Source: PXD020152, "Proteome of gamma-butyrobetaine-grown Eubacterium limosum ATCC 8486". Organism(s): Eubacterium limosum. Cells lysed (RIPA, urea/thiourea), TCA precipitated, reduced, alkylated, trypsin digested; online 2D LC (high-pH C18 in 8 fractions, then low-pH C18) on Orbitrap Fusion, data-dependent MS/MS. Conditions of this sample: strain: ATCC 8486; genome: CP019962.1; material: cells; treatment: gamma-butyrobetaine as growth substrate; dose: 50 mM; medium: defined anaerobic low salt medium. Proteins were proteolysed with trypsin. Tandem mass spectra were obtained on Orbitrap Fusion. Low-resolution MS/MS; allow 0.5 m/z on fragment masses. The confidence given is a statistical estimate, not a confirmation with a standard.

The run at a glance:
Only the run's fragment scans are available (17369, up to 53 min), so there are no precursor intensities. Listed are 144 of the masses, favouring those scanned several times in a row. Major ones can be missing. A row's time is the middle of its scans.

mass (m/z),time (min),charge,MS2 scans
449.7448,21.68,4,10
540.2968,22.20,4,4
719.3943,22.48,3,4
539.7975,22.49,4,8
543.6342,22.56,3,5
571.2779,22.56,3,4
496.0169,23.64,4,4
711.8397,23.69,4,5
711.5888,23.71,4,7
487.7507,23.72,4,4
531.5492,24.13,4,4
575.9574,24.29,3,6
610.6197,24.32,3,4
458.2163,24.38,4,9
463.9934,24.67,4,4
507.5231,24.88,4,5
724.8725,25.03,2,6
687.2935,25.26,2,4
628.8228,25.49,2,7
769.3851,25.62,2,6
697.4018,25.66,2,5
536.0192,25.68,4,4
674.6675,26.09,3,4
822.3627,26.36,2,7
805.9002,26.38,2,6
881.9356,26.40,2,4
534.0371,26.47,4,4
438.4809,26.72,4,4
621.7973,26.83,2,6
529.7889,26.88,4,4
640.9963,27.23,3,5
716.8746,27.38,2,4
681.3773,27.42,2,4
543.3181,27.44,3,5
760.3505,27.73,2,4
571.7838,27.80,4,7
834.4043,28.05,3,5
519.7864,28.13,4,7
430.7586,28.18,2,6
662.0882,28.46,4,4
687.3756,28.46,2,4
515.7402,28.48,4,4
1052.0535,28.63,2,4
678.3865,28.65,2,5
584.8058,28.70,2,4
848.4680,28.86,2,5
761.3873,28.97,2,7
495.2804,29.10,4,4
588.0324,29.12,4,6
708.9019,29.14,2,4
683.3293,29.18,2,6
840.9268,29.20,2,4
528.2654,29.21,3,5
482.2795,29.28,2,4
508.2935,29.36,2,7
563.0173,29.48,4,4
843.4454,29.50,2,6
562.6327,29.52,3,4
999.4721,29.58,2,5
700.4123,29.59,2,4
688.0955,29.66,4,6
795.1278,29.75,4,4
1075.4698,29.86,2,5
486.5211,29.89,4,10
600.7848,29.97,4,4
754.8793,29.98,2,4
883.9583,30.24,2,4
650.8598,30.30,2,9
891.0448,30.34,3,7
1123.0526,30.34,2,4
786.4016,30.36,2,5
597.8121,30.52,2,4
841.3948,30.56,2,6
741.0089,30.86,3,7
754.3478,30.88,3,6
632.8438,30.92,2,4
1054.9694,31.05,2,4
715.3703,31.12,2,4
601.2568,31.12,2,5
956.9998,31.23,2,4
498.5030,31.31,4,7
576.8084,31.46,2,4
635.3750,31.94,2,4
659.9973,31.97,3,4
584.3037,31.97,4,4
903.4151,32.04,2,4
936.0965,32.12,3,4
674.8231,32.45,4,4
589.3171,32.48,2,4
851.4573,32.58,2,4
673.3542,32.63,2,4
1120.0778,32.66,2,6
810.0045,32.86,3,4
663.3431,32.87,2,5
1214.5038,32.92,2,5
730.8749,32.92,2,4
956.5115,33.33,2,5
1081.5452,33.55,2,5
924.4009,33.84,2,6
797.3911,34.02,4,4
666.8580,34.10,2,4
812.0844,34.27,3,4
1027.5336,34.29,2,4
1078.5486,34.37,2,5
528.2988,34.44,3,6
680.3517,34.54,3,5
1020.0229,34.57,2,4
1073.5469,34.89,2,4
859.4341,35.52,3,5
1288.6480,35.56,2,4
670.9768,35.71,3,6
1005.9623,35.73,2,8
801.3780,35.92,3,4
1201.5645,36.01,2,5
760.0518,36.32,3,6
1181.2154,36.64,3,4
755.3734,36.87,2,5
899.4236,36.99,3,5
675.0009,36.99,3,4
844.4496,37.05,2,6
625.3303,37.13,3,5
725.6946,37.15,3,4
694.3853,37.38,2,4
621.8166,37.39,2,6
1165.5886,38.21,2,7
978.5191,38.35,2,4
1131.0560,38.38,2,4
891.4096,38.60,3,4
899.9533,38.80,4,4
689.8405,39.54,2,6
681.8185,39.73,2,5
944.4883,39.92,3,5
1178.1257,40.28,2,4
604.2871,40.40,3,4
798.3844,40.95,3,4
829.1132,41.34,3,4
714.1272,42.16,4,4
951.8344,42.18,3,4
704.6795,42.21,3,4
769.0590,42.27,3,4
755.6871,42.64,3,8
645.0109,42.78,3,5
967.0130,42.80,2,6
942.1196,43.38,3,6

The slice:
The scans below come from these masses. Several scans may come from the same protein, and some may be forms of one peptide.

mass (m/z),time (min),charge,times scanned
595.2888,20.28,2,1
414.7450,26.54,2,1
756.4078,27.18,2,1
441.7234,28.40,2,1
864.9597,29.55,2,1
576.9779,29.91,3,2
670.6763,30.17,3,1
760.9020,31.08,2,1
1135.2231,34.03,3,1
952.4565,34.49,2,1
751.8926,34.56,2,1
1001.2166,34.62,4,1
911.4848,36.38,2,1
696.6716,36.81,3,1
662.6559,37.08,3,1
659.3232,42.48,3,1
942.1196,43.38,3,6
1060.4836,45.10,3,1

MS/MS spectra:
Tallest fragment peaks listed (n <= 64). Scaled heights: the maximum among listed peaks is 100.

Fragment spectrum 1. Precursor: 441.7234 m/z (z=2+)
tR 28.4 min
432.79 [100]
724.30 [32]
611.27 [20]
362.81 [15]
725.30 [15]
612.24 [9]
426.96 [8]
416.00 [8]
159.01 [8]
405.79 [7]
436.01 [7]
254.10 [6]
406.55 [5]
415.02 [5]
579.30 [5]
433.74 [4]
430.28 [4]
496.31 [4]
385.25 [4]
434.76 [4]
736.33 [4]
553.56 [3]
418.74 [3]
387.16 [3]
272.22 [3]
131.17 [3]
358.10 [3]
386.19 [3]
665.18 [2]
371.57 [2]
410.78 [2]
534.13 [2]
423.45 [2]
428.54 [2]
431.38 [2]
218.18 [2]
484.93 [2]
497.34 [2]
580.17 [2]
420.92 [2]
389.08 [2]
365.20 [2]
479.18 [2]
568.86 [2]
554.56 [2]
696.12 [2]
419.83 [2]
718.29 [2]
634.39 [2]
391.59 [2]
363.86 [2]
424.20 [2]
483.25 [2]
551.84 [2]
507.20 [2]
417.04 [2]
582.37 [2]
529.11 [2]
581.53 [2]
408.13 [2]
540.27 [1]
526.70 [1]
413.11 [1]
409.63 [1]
First choice: GTLDMFAK, 99%
What each peak is:
218.18: y2 +AK
496.31: y4 +MF
611.27: y5 +D
724.30: y6 +L
362.81: y6^2
159.01: b2 +GT
272.22: b3 +L
387.16: b4 +D
665.18: b6 +MF
736.33: b7 +A
254.10: b3-H2O
131.17: a2
432.79: parent-H2O^2
612.24: y5+i
725.30: y6+i

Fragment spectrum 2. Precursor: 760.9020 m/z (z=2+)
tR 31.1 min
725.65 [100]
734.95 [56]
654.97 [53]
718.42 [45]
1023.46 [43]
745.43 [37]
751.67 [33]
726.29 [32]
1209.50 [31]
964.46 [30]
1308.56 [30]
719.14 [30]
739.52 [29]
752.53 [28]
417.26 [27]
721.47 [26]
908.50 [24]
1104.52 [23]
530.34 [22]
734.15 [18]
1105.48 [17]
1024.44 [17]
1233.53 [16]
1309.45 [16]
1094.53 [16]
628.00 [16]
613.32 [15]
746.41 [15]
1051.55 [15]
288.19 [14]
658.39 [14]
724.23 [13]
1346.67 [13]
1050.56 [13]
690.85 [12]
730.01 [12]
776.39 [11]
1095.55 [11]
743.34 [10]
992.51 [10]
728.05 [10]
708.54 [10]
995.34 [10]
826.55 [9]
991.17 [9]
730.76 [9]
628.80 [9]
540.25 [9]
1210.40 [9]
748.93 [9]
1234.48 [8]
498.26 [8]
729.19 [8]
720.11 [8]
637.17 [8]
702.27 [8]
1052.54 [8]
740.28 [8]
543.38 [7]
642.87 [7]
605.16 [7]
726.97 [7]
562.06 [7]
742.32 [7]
First choice: VLVDADYSQIELR, 99%
What each peak is:
288.19: y2 +LR
417.26: y3 +E
530.34: y4 +I
658.39: y5 +Q
745.43: y6 +S
908.50: y7 +Y
1023.46: y8 +D
1094.53: y9 +A
1209.50: y10 +D
605.16: y10^2
1308.56: y11 +V
654.97: y11^2
498.26: b5
613.32: b6 +D
776.39: b7 +Y
1104.52: b10 +SQI
1233.53: b11 +E
1346.67: b12 +L
702.27: y12-H2O^2
751.67: parent-H2O^2
746.41: y6+i
1024.44: y8+i
1095.55: y9+i
1105.48: b10+i
1210.40: y10+i
1234.48: b11+i
1309.45: y11+i

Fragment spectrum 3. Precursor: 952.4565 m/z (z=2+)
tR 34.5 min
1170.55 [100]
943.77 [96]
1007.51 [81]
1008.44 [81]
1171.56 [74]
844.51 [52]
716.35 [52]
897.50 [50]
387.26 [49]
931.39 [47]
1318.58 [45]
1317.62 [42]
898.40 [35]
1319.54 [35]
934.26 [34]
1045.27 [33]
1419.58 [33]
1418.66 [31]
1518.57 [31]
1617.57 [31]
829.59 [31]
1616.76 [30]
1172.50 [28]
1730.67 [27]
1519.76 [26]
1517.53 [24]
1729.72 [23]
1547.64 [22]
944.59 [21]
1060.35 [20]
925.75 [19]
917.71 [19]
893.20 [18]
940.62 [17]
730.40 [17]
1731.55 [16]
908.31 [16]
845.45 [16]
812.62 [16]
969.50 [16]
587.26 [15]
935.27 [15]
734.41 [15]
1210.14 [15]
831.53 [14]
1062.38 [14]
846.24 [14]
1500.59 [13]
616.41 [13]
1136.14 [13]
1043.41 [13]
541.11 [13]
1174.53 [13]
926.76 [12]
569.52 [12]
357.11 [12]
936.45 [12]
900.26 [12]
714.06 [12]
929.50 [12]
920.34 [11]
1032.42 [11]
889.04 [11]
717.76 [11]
First choice: DLQETFYYNDEVVLR, 99%
What each peak is:
387.26: y3 +VLR
730.40: y6 +DEV
844.51: y7 +N
1007.51: y8 +Y
1170.55: y9 +Y
1317.62: y10 +F
1418.66: y11 +T
1547.64: y12 +E
357.11: b3 +DLQ
587.26: b5 +ET
734.41: b6 +F
897.50: b7 +Y
1060.35: b8 +Y
1174.53: b9 +N
1517.53: b12 +DEV
1616.76: b13 +V
1729.72: b14 +L
716.35: b6-H2O
1043.41: b8-NH3
1500.59: b12-NH3
1032.42: a8
943.77: parent-H2O^2
845.45: y7+i
898.40: b7+i
1171.56: y9+i
1419.58: y11+i
1617.57: b13+i
1730.67: b14+i

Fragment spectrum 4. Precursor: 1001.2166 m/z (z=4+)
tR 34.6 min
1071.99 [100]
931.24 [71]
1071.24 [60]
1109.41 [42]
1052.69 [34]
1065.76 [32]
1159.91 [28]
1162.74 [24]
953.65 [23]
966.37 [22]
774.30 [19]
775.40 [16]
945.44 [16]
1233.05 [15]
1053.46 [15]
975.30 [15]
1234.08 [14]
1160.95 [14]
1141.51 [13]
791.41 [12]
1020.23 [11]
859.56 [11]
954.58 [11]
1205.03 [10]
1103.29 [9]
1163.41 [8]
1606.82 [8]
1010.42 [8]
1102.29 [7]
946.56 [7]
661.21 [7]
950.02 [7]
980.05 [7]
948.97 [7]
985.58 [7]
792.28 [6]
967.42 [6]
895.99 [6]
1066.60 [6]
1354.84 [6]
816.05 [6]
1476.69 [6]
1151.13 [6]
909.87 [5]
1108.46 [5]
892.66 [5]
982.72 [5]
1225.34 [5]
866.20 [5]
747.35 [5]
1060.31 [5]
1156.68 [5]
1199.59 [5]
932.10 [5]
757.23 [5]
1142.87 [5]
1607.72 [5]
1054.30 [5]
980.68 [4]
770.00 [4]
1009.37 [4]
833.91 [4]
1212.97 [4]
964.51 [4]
First choice: FGNAQC(+57.02)LPYEDNQFDVVVSTSTFHHYPYPDNVLK, 90%
What each peak is:
945.44: y8
1108.46: y9 +Y
953.65: y16^2
1052.69: y18^2 +VV
1102.29: y19^2 +V
1159.91: y20^2 +D
1233.05: y21^2 +F
1071.24: y27^3
1205.03: y30^3 +QC(+57.02)L
791.41: b7
1020.23: b26^3
661.21: b6-NH3
774.30: b7-NH3
1163.41: b10-NH3
792.28: b7+i
946.56: y8+i

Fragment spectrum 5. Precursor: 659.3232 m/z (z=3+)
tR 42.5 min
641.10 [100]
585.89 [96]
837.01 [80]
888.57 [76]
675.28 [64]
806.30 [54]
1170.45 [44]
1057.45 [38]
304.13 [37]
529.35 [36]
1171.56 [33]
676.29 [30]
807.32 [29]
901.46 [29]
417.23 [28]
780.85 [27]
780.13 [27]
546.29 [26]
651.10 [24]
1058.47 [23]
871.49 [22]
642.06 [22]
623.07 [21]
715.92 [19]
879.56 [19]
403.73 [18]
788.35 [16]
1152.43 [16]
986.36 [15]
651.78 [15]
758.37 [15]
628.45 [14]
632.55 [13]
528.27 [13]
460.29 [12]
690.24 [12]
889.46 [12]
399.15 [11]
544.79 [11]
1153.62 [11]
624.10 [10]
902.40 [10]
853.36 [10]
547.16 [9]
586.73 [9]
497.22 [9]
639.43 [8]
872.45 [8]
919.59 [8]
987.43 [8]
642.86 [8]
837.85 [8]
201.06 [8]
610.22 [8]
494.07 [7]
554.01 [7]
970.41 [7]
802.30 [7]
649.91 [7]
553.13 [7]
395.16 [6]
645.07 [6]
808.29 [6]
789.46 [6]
First choice: TVAEDEIIDALMEEIER, 99%
What each peak is:
304.13: y2 +ER
417.23: y3 +I
546.29: y4 +E
675.28: y5 +E
806.30: y6 +M
403.73: y6^2
919.59: y7 +L
460.29: y7^2
553.13: y9^2 +DA
610.22: y10^2 +I
888.57: y15^2
201.06: b2 +TV
758.37: b7
871.49: b8 +I
986.36: b9 +D
1057.45: b10 +A
529.35: b10^2
1170.45: b11 +L
585.89: b11^2
651.78: b12^2 +M
715.92: b13^2 +E
780.85: b14^2 +E
837.01: b15^2 +I
399.15: y3-H2O
528.27: y4-H2O
879.56: y15-H2O^2
788.35: y13^2 or y6-H2O
853.36: b8-H2O or y14^2
901.46: b16^2 or y7-H2O
547.16: y4+i
676.29: y5+i
807.32: y6+i
872.45: b8+i
987.43: b9+i
1058.47: b10+i
1171.56: b11+i

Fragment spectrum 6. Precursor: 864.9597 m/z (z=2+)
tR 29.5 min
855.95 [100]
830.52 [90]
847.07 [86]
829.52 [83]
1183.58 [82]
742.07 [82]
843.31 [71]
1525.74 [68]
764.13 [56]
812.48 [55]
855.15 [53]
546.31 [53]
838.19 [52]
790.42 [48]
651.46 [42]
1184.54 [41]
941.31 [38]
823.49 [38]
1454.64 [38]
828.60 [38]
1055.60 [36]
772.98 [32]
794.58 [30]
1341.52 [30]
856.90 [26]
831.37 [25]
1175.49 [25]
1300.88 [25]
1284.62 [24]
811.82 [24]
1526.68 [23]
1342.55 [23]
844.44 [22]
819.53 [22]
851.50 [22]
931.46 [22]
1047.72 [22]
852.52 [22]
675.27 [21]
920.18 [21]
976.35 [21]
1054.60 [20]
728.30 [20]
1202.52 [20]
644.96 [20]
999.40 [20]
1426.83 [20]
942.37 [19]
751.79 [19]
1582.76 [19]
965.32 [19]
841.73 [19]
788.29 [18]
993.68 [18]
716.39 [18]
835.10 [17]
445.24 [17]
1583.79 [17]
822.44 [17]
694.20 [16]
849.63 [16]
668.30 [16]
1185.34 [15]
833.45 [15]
First choice: LANEVREEIETGLAGK, 99%
What each peak is:
445.24: y5
546.31: y6 +T
675.27: y7 +E
788.29: y8 +I
1202.52: y11 +REE
651.46: y12^2 +V
772.98: y14^2 +NE
812.48: b7
941.31: b8 +E
1054.60: b9 +I
1183.58: b10 +E
1284.62: b11 +T
1341.52: b12 +G
1454.64: b13 +L
1525.74: b14 +A
1582.76: b15 +G
855.95: parent-H2O^2
942.37: b8+i
1184.54: b10+i
1342.55: b12+i
1526.68: b14+i
1583.79: b15+i

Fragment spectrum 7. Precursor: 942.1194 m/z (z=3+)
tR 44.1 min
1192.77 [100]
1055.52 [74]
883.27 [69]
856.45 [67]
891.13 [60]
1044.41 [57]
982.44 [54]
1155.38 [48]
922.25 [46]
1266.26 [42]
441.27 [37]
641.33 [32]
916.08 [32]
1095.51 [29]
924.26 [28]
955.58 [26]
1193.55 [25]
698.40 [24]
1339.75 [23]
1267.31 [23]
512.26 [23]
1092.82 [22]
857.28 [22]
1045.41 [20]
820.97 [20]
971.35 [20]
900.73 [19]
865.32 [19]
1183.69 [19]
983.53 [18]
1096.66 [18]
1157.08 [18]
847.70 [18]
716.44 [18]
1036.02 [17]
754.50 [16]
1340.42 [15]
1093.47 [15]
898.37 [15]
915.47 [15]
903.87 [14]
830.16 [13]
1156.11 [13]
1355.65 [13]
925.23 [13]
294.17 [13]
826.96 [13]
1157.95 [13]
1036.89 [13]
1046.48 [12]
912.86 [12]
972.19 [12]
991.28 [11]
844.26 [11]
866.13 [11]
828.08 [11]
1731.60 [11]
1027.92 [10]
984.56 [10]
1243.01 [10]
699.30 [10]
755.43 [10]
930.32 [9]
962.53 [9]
First choice: not identified

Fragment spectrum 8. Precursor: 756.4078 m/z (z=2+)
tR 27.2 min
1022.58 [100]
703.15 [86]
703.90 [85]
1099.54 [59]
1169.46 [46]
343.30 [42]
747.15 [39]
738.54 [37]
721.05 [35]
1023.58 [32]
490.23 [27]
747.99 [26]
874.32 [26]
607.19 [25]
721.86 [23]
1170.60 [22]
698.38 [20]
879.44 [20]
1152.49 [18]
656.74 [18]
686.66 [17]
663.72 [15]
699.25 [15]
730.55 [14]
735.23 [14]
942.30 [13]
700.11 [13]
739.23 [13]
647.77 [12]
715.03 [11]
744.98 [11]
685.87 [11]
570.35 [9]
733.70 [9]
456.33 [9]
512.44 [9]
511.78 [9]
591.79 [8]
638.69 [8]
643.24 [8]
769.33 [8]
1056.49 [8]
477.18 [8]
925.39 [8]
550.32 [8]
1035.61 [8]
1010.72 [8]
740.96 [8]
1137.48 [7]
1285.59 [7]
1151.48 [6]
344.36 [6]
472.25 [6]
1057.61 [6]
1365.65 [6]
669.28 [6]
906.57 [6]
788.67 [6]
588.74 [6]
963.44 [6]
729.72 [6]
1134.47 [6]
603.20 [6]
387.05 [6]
First choice: LSSSDPNLQNIPVK, 99%
What each peak is:
343.30: y3 +PVK
456.33: y4 +I
570.35: y5 +N
698.38: y6 +Q
1022.58: y9 +PNL
511.78: y9^2
1137.48: y10 +D
490.23: b5
942.30: b9
1056.49: b10 +N
1169.46: b11 +I
1365.65: b13 +PV
472.25: b5-H2O
1151.48: b11-H2O
1152.49: b11-NH3
925.39: b9-NH3 or y8
747.15: parent-H2O^2
1023.58: y9+i
1057.61: b10+i
1170.60: b11+i

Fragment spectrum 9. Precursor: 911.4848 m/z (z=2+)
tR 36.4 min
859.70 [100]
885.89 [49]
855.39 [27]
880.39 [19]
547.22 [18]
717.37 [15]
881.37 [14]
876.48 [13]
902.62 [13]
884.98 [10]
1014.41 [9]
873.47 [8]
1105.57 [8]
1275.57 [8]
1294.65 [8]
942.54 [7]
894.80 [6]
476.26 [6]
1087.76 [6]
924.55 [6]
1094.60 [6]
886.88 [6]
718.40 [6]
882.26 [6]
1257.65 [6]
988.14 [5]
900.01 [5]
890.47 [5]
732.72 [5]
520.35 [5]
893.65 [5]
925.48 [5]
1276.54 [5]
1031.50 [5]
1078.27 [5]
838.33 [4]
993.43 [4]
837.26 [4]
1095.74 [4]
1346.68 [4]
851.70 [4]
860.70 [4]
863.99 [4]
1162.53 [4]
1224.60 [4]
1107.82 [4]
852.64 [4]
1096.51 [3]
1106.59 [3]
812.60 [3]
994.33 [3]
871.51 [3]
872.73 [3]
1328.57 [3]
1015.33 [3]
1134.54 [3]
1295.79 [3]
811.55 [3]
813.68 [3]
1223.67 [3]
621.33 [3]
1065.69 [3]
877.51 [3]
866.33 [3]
First choice: VVEGTLETIYGIATEAR, 99%
What each peak is:
476.26: y4
547.22: y5 +A
717.37: y7 +GI
880.39: y8 +Y
993.43: y9 +I
1094.60: y10 +T
1223.67: y11 +E
942.54: b9
1105.57: b10 +Y
1162.53: b11 +G
1275.57: b12 +I
1346.68: b13 +A
924.55: b9-H2O
1257.65: b12-H2O
1134.54: a11
902.62: parent-H2O^2
718.40: y7+i
994.33: y9+i
1095.74: y10+i
1106.59: b10+i
1276.54: b12+i

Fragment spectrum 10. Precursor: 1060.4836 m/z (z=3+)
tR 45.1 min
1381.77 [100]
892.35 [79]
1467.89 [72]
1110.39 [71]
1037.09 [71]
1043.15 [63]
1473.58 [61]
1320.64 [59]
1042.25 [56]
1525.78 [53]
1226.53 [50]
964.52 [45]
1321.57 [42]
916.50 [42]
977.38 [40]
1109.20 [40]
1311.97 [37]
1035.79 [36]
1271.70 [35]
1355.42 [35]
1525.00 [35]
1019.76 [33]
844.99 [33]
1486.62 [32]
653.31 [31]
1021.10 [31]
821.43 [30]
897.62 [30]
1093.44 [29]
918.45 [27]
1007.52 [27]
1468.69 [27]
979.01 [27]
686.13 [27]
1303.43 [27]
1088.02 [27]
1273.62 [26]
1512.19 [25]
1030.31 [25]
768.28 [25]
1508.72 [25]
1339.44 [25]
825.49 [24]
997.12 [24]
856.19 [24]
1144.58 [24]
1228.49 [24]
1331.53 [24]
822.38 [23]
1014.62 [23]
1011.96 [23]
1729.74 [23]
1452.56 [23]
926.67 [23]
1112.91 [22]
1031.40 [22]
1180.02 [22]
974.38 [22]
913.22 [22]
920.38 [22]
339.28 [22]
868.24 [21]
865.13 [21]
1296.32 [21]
First choice: IDPDVIDEDDVEMLEDLIM(+15.99)AAC(+57.02)NEALSK, 90%
What each peak is:
821.43: y7
892.35: y8 +A
1110.39: y10 +M(+15.99)A
977.38: y17^2
1320.64: y23^2
653.31: b6
768.28: b7 +D
1226.53: b11
1355.42: b12 +E
1486.62: b13 +M
865.13: b15^2 +LE
979.01: b17^2 +DL
1035.79: b18^2 +I
1109.20: b19^2 +M(+15.99)
1144.58: b20^2 +A
1180.02: b21^2 +A
1381.77: b24^2 +C(+57.02)NE
1473.58: b26^2 +AL
1093.44: y10-NH3
913.22: y16^2 or b16-H2O^2

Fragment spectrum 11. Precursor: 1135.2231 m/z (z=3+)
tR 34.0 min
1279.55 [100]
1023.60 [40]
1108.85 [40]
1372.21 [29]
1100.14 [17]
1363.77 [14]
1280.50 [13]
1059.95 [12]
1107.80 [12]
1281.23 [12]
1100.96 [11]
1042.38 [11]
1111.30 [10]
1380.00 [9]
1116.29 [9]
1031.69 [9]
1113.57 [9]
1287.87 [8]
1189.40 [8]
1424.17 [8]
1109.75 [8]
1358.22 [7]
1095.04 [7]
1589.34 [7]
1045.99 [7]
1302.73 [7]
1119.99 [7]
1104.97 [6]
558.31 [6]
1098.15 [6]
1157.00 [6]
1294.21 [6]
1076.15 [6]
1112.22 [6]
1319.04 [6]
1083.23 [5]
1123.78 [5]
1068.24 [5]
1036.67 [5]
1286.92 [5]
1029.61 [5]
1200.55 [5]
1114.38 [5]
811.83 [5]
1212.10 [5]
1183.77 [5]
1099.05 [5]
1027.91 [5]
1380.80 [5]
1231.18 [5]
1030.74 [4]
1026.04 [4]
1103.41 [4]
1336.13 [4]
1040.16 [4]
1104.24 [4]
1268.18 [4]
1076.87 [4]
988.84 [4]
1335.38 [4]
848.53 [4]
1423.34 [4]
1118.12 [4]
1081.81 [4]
First choice: NLSTM(+15.99)VGQPMNPGPADVLLHDGDEVEISPNIK, 50% / NLSTMVGQPM(+15.99)NPGPADVLLHDGDEVEISPNIK, 5%
Localization is not certain.
What each peak is, taking the likeliest candidate:
558.31: y5
1200.55: y11
1279.55: y24^2
1189.40: b11
1302.73: b25^2
1424.17: b27^2 +EI
1059.95: y20^2 or y30^3

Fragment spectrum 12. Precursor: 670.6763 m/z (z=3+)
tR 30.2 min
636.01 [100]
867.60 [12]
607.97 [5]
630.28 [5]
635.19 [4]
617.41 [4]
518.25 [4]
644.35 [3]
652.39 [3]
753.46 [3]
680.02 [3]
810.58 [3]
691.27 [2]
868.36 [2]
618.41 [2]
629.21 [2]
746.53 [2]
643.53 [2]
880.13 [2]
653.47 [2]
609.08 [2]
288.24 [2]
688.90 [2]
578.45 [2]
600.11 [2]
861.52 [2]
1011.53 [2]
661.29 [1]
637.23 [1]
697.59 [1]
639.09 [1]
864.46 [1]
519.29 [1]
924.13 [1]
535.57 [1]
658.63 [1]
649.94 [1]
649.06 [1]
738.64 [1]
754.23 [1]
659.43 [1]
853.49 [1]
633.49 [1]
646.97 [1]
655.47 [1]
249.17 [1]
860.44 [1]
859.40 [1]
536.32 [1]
First choice: YLNNFC(+57.02)KPINEVTEIR, 99%
What each peak is:
518.25: y4
617.41: y5 +V
746.53: y6 +E
680.02: y11^2
753.46: y12^2 +F
810.58: y13^2 +N
867.60: y14^2 +N
652.39: b5
519.29: y4+i

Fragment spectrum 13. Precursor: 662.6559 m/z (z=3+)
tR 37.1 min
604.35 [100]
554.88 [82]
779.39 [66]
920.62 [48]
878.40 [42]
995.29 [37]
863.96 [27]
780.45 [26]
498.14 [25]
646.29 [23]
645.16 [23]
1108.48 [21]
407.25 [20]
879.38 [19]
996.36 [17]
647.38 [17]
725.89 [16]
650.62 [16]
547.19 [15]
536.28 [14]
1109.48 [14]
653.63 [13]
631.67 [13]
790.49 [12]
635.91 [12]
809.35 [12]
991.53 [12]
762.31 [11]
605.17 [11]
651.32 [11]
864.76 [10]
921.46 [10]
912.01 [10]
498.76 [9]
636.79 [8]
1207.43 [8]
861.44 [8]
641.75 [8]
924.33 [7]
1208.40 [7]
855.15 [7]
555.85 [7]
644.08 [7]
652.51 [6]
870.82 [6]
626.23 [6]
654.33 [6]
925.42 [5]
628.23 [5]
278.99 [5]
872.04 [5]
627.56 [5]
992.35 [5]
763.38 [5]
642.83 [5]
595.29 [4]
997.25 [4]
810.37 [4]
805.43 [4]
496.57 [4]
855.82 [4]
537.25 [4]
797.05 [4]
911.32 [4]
First choice: TC(+57.02)DAVVYDALVNEEFLK, 99%
What each peak is:
407.25: y3 +FLK
536.28: y4 +E
779.39: y6 +NE
878.40: y7 +V
991.53: y8 +L
805.43: y14^2
547.19: b5
646.29: b6 +V
809.35: b7 +Y
924.33: b8 +D
995.29: b9 +A
498.14: b9^2
1108.48: b10 +L
554.88: b10^2
1207.43: b11 +V
604.35: b11^2
725.89: b13^2 +NE
790.49: b14^2 +E
863.96: b15^2 +F
920.62: b16^2 +L
762.31: y6-NH3
861.44: y7-NH3
628.23: b6-H2O
595.29: b11-H2O^2
537.25: y4+i
763.38: y6-NH3+i
780.45: y6+i
810.37: b7+i
879.38: y7+i
925.42: b8+i
992.35: y8+i
996.36: b9+i
1109.48: b10+i
1208.40: b11+i

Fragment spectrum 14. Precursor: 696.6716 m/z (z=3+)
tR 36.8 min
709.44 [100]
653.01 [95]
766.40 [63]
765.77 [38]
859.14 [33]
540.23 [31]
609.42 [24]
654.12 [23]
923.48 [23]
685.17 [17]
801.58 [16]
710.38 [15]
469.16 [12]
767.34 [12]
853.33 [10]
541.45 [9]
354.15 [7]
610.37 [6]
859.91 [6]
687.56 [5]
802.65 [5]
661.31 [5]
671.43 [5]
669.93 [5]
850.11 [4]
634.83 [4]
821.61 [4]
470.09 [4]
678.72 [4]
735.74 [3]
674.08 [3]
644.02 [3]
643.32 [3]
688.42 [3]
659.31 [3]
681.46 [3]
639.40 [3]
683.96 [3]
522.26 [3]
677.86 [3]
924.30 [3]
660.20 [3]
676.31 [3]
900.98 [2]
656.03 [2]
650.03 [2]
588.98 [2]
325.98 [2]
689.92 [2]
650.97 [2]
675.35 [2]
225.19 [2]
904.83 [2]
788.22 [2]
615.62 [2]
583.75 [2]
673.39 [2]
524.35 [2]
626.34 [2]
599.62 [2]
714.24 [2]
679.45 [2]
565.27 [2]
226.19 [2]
First choice: ELEDALLSGEIDMAVHSMK, 90%
What each peak is:
609.42: y11^2
653.01: y12^2 +S
709.44: y13^2 +L
765.77: y14^2 +L
801.58: y15^2 +A
859.14: y16^2 +D
923.48: y17^2 +E
671.43: b6
225.19: b2-H2O
354.15: b3-H2O
469.16: b4-H2O
540.23: b5-H2O
853.33: b8-H2O or b16-H2O^2
470.09: b4-H2O+i

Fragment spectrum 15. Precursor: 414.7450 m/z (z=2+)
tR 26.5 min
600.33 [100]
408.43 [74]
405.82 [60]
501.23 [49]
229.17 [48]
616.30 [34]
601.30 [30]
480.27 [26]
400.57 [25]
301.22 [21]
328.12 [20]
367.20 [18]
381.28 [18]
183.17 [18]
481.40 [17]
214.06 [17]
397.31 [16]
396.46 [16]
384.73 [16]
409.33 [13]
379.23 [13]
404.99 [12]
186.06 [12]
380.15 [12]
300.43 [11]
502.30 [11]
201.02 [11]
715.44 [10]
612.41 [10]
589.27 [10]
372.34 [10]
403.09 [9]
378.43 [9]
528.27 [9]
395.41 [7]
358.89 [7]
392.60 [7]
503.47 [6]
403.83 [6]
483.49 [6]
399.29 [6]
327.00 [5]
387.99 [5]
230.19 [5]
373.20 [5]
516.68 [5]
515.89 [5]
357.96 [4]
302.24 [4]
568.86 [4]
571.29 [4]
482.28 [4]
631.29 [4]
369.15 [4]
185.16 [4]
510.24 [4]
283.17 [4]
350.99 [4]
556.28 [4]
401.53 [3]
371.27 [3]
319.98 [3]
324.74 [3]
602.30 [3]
First choice: LDVSLPGK, 95%
What each peak is:
301.22: y3 +PGK
501.23: y5 +SL
600.33: y6 +V
715.44: y7 +D
229.17: b2 +LD
328.12: b3 +V
528.27: b5 +SL
186.06: y2-H2O
283.17: y3-H2O
510.24: b5-H2O
201.02: a2
405.82: parent-H2O^2
502.30: y5+i
601.30: y6+i

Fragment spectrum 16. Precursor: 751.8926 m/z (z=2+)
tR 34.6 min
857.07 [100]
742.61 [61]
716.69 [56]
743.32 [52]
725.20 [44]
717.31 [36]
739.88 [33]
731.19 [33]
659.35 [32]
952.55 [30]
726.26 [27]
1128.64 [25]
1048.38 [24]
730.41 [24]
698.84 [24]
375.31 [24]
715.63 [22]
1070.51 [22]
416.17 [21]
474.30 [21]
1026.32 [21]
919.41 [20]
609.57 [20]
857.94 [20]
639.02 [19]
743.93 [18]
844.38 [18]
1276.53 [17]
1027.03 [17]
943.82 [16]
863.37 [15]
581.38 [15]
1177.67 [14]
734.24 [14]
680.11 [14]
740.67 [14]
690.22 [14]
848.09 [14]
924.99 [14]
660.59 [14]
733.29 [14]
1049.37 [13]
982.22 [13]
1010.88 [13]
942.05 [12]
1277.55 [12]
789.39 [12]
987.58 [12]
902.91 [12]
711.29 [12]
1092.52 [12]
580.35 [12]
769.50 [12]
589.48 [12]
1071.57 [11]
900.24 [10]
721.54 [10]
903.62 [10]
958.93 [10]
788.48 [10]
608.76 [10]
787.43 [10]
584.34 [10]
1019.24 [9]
First choice: LLVEEMENAVDLK, 99%
What each peak is:
375.31: y3 +DLK
474.30: y4 +V
659.35: y6 +NA
788.48: y7 +E
919.41: y8 +M
1048.38: y9 +E
1177.67: y10 +E
589.48: y10^2
1276.53: y11 +V
639.02: y11^2
584.34: b5
844.38: b7 +ME
1128.64: b10 +NAV
742.61: parent-H2O^2
1049.37: y9+i
1277.55: y11+i

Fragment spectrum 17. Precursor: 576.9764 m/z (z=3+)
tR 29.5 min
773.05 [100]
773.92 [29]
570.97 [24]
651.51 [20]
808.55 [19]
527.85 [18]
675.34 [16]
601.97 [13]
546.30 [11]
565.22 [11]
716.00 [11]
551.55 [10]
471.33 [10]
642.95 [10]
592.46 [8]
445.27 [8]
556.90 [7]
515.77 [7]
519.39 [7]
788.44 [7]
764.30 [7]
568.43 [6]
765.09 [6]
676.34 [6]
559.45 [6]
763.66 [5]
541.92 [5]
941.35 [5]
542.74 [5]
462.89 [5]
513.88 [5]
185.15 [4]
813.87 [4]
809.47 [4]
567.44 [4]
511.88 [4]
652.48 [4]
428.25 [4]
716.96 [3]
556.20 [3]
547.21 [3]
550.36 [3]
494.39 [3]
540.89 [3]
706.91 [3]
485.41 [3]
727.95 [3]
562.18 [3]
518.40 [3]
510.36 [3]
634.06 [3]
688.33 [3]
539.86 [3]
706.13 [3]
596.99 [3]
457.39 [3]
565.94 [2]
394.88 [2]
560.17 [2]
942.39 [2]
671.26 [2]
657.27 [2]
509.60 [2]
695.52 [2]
Same neutral mass as scan 6, in a different charge state and at about the same time. Shared peaks include that scan's b8, y5, y6, y7, y8, y12^2 and y14^2.
First choice: LANEVREEIETGLAGK, 99%
What each peak is:
445.27: y5
546.30: y6 +T
675.34: y7 +E
788.44: y8 +I
394.88: y8^2
601.97: y11^2 +REE
651.51: y12^2 +V
716.00: y13^2 +E
773.05: y14^2 +N
808.55: y15^2 +A
185.15: b2 +LA
941.35: b8
471.33: b8^2
527.85: b9^2 +I
592.46: b10^2 +E
642.95: b11^2 +T
727.95: b13^2 +GL
570.97: parent-H2O^3
547.21: y6+i
676.34: y7+i
942.39: b8+i

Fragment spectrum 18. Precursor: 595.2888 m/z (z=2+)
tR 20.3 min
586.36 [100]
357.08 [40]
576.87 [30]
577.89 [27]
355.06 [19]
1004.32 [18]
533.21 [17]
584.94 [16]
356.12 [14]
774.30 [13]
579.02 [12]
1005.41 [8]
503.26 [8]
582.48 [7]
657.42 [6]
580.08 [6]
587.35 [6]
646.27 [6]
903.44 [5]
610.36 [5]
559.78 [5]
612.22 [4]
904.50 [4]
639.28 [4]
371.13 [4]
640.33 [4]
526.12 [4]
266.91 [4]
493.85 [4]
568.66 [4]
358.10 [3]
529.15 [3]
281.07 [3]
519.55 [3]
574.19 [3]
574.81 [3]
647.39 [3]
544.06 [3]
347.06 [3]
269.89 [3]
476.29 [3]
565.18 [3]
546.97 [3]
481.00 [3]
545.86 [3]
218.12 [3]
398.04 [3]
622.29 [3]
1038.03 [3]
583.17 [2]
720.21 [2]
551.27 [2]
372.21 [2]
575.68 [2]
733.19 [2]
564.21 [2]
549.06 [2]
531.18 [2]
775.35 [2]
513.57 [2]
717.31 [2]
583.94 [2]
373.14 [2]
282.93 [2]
First choice: GQTEGALGEEAK, 99%
What each peak is:
218.12: y2 +AK
347.06: y3 +E
476.29: y4 +E
533.21: y5 +G
646.27: y6 +L
717.31: y7 +A
774.30: y8 +G
903.44: y9 +E
1004.32: y10 +T
544.06: b6
657.42: b7 +L
398.04: b4-H2O
526.12: b6-H2O
639.28: b7-H2O
586.36: parent-H2O^2
775.35: y8+i
1005.41: y10+i

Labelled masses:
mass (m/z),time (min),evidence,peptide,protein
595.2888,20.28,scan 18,GQTEGALGEEAK,hemC
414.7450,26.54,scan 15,LDVSLPGK,pheS
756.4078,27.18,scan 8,LSSSDPNLQNIPVK,polA
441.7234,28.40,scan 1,GTLDMFAK,pheS
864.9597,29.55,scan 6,LANEVREEIETGLAGK,pheS
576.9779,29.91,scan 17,LANEVREEIETGLAGK,pheS
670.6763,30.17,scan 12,YLNNFC(+57.02)KPINEVTEIR,Methyltransferase domain-containing protein (A0AAC9W329)
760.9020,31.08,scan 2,VLVDADYSQIELR,polA
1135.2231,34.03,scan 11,NLSTM(+15.99)VGQPMNPGPADVLLHDGDEVEISPNIK (uncertain),"MBL fold metallo-hydrolase (A0AAC9QXJ6), if the peptide is right"
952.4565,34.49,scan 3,DLQETFYYNDEVVLR,pheS
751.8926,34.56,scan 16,LLVEEMENAVDLK,polA
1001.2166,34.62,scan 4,FGNAQC(+57.02)LPYEDNQFDVVVSTSTFHHYPYPDNVLK,Methyltransferase domain-containing protein (A0AAC9W329)
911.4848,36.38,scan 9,VVEGTLETIYGIATEAR,hemC
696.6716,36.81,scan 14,ELEDALLSGEIDMAVHSMK,hemC
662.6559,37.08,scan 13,TC(+57.02)DAVVYDALVNEEFLK,hemC
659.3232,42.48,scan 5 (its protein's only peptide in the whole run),TVAEDEIIDALMEEIER,ispG (rests on one peptide)
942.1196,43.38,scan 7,unknown,-
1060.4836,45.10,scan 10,IDPDVIDEDDVEMLEDLIM(+15.99)AAC(+57.02)NEALSK,Nucleoid-associated protein B2M23_11715 (A0A0U3FEL4)

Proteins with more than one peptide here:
- Scans 1, 3, 6, 15 and 17: 4 peptides of Phenylalanine--tRNA ligase alpha subunit (pheS, A0AAC9W4K5). These scans cover residues 60-75, 93-100, 154-168 and 227-234 of its 340 residues.
- Scans 2, 8 and 16: 3 peptides of DNA polymerase I (polA, A0AAC9W3V8). These scans cover residues 625-638, 657-669 and 856-868 of its 885 residues.
- Scans 4 and 12: 2 peptides of Methyltransferase domain-containing protein (B2M23_09740, A0AAC9W329). These scans cover residues 99-132 and 157-172 of its 214 residues.
- Scans 9, 13, 14 and 18: 4 peptides of Porphobilinogen deaminase (hemC, A0AAC9QUD9). These scans cover residues 62-80, 275-286, 331-347 and 509-525 of its 804 residues.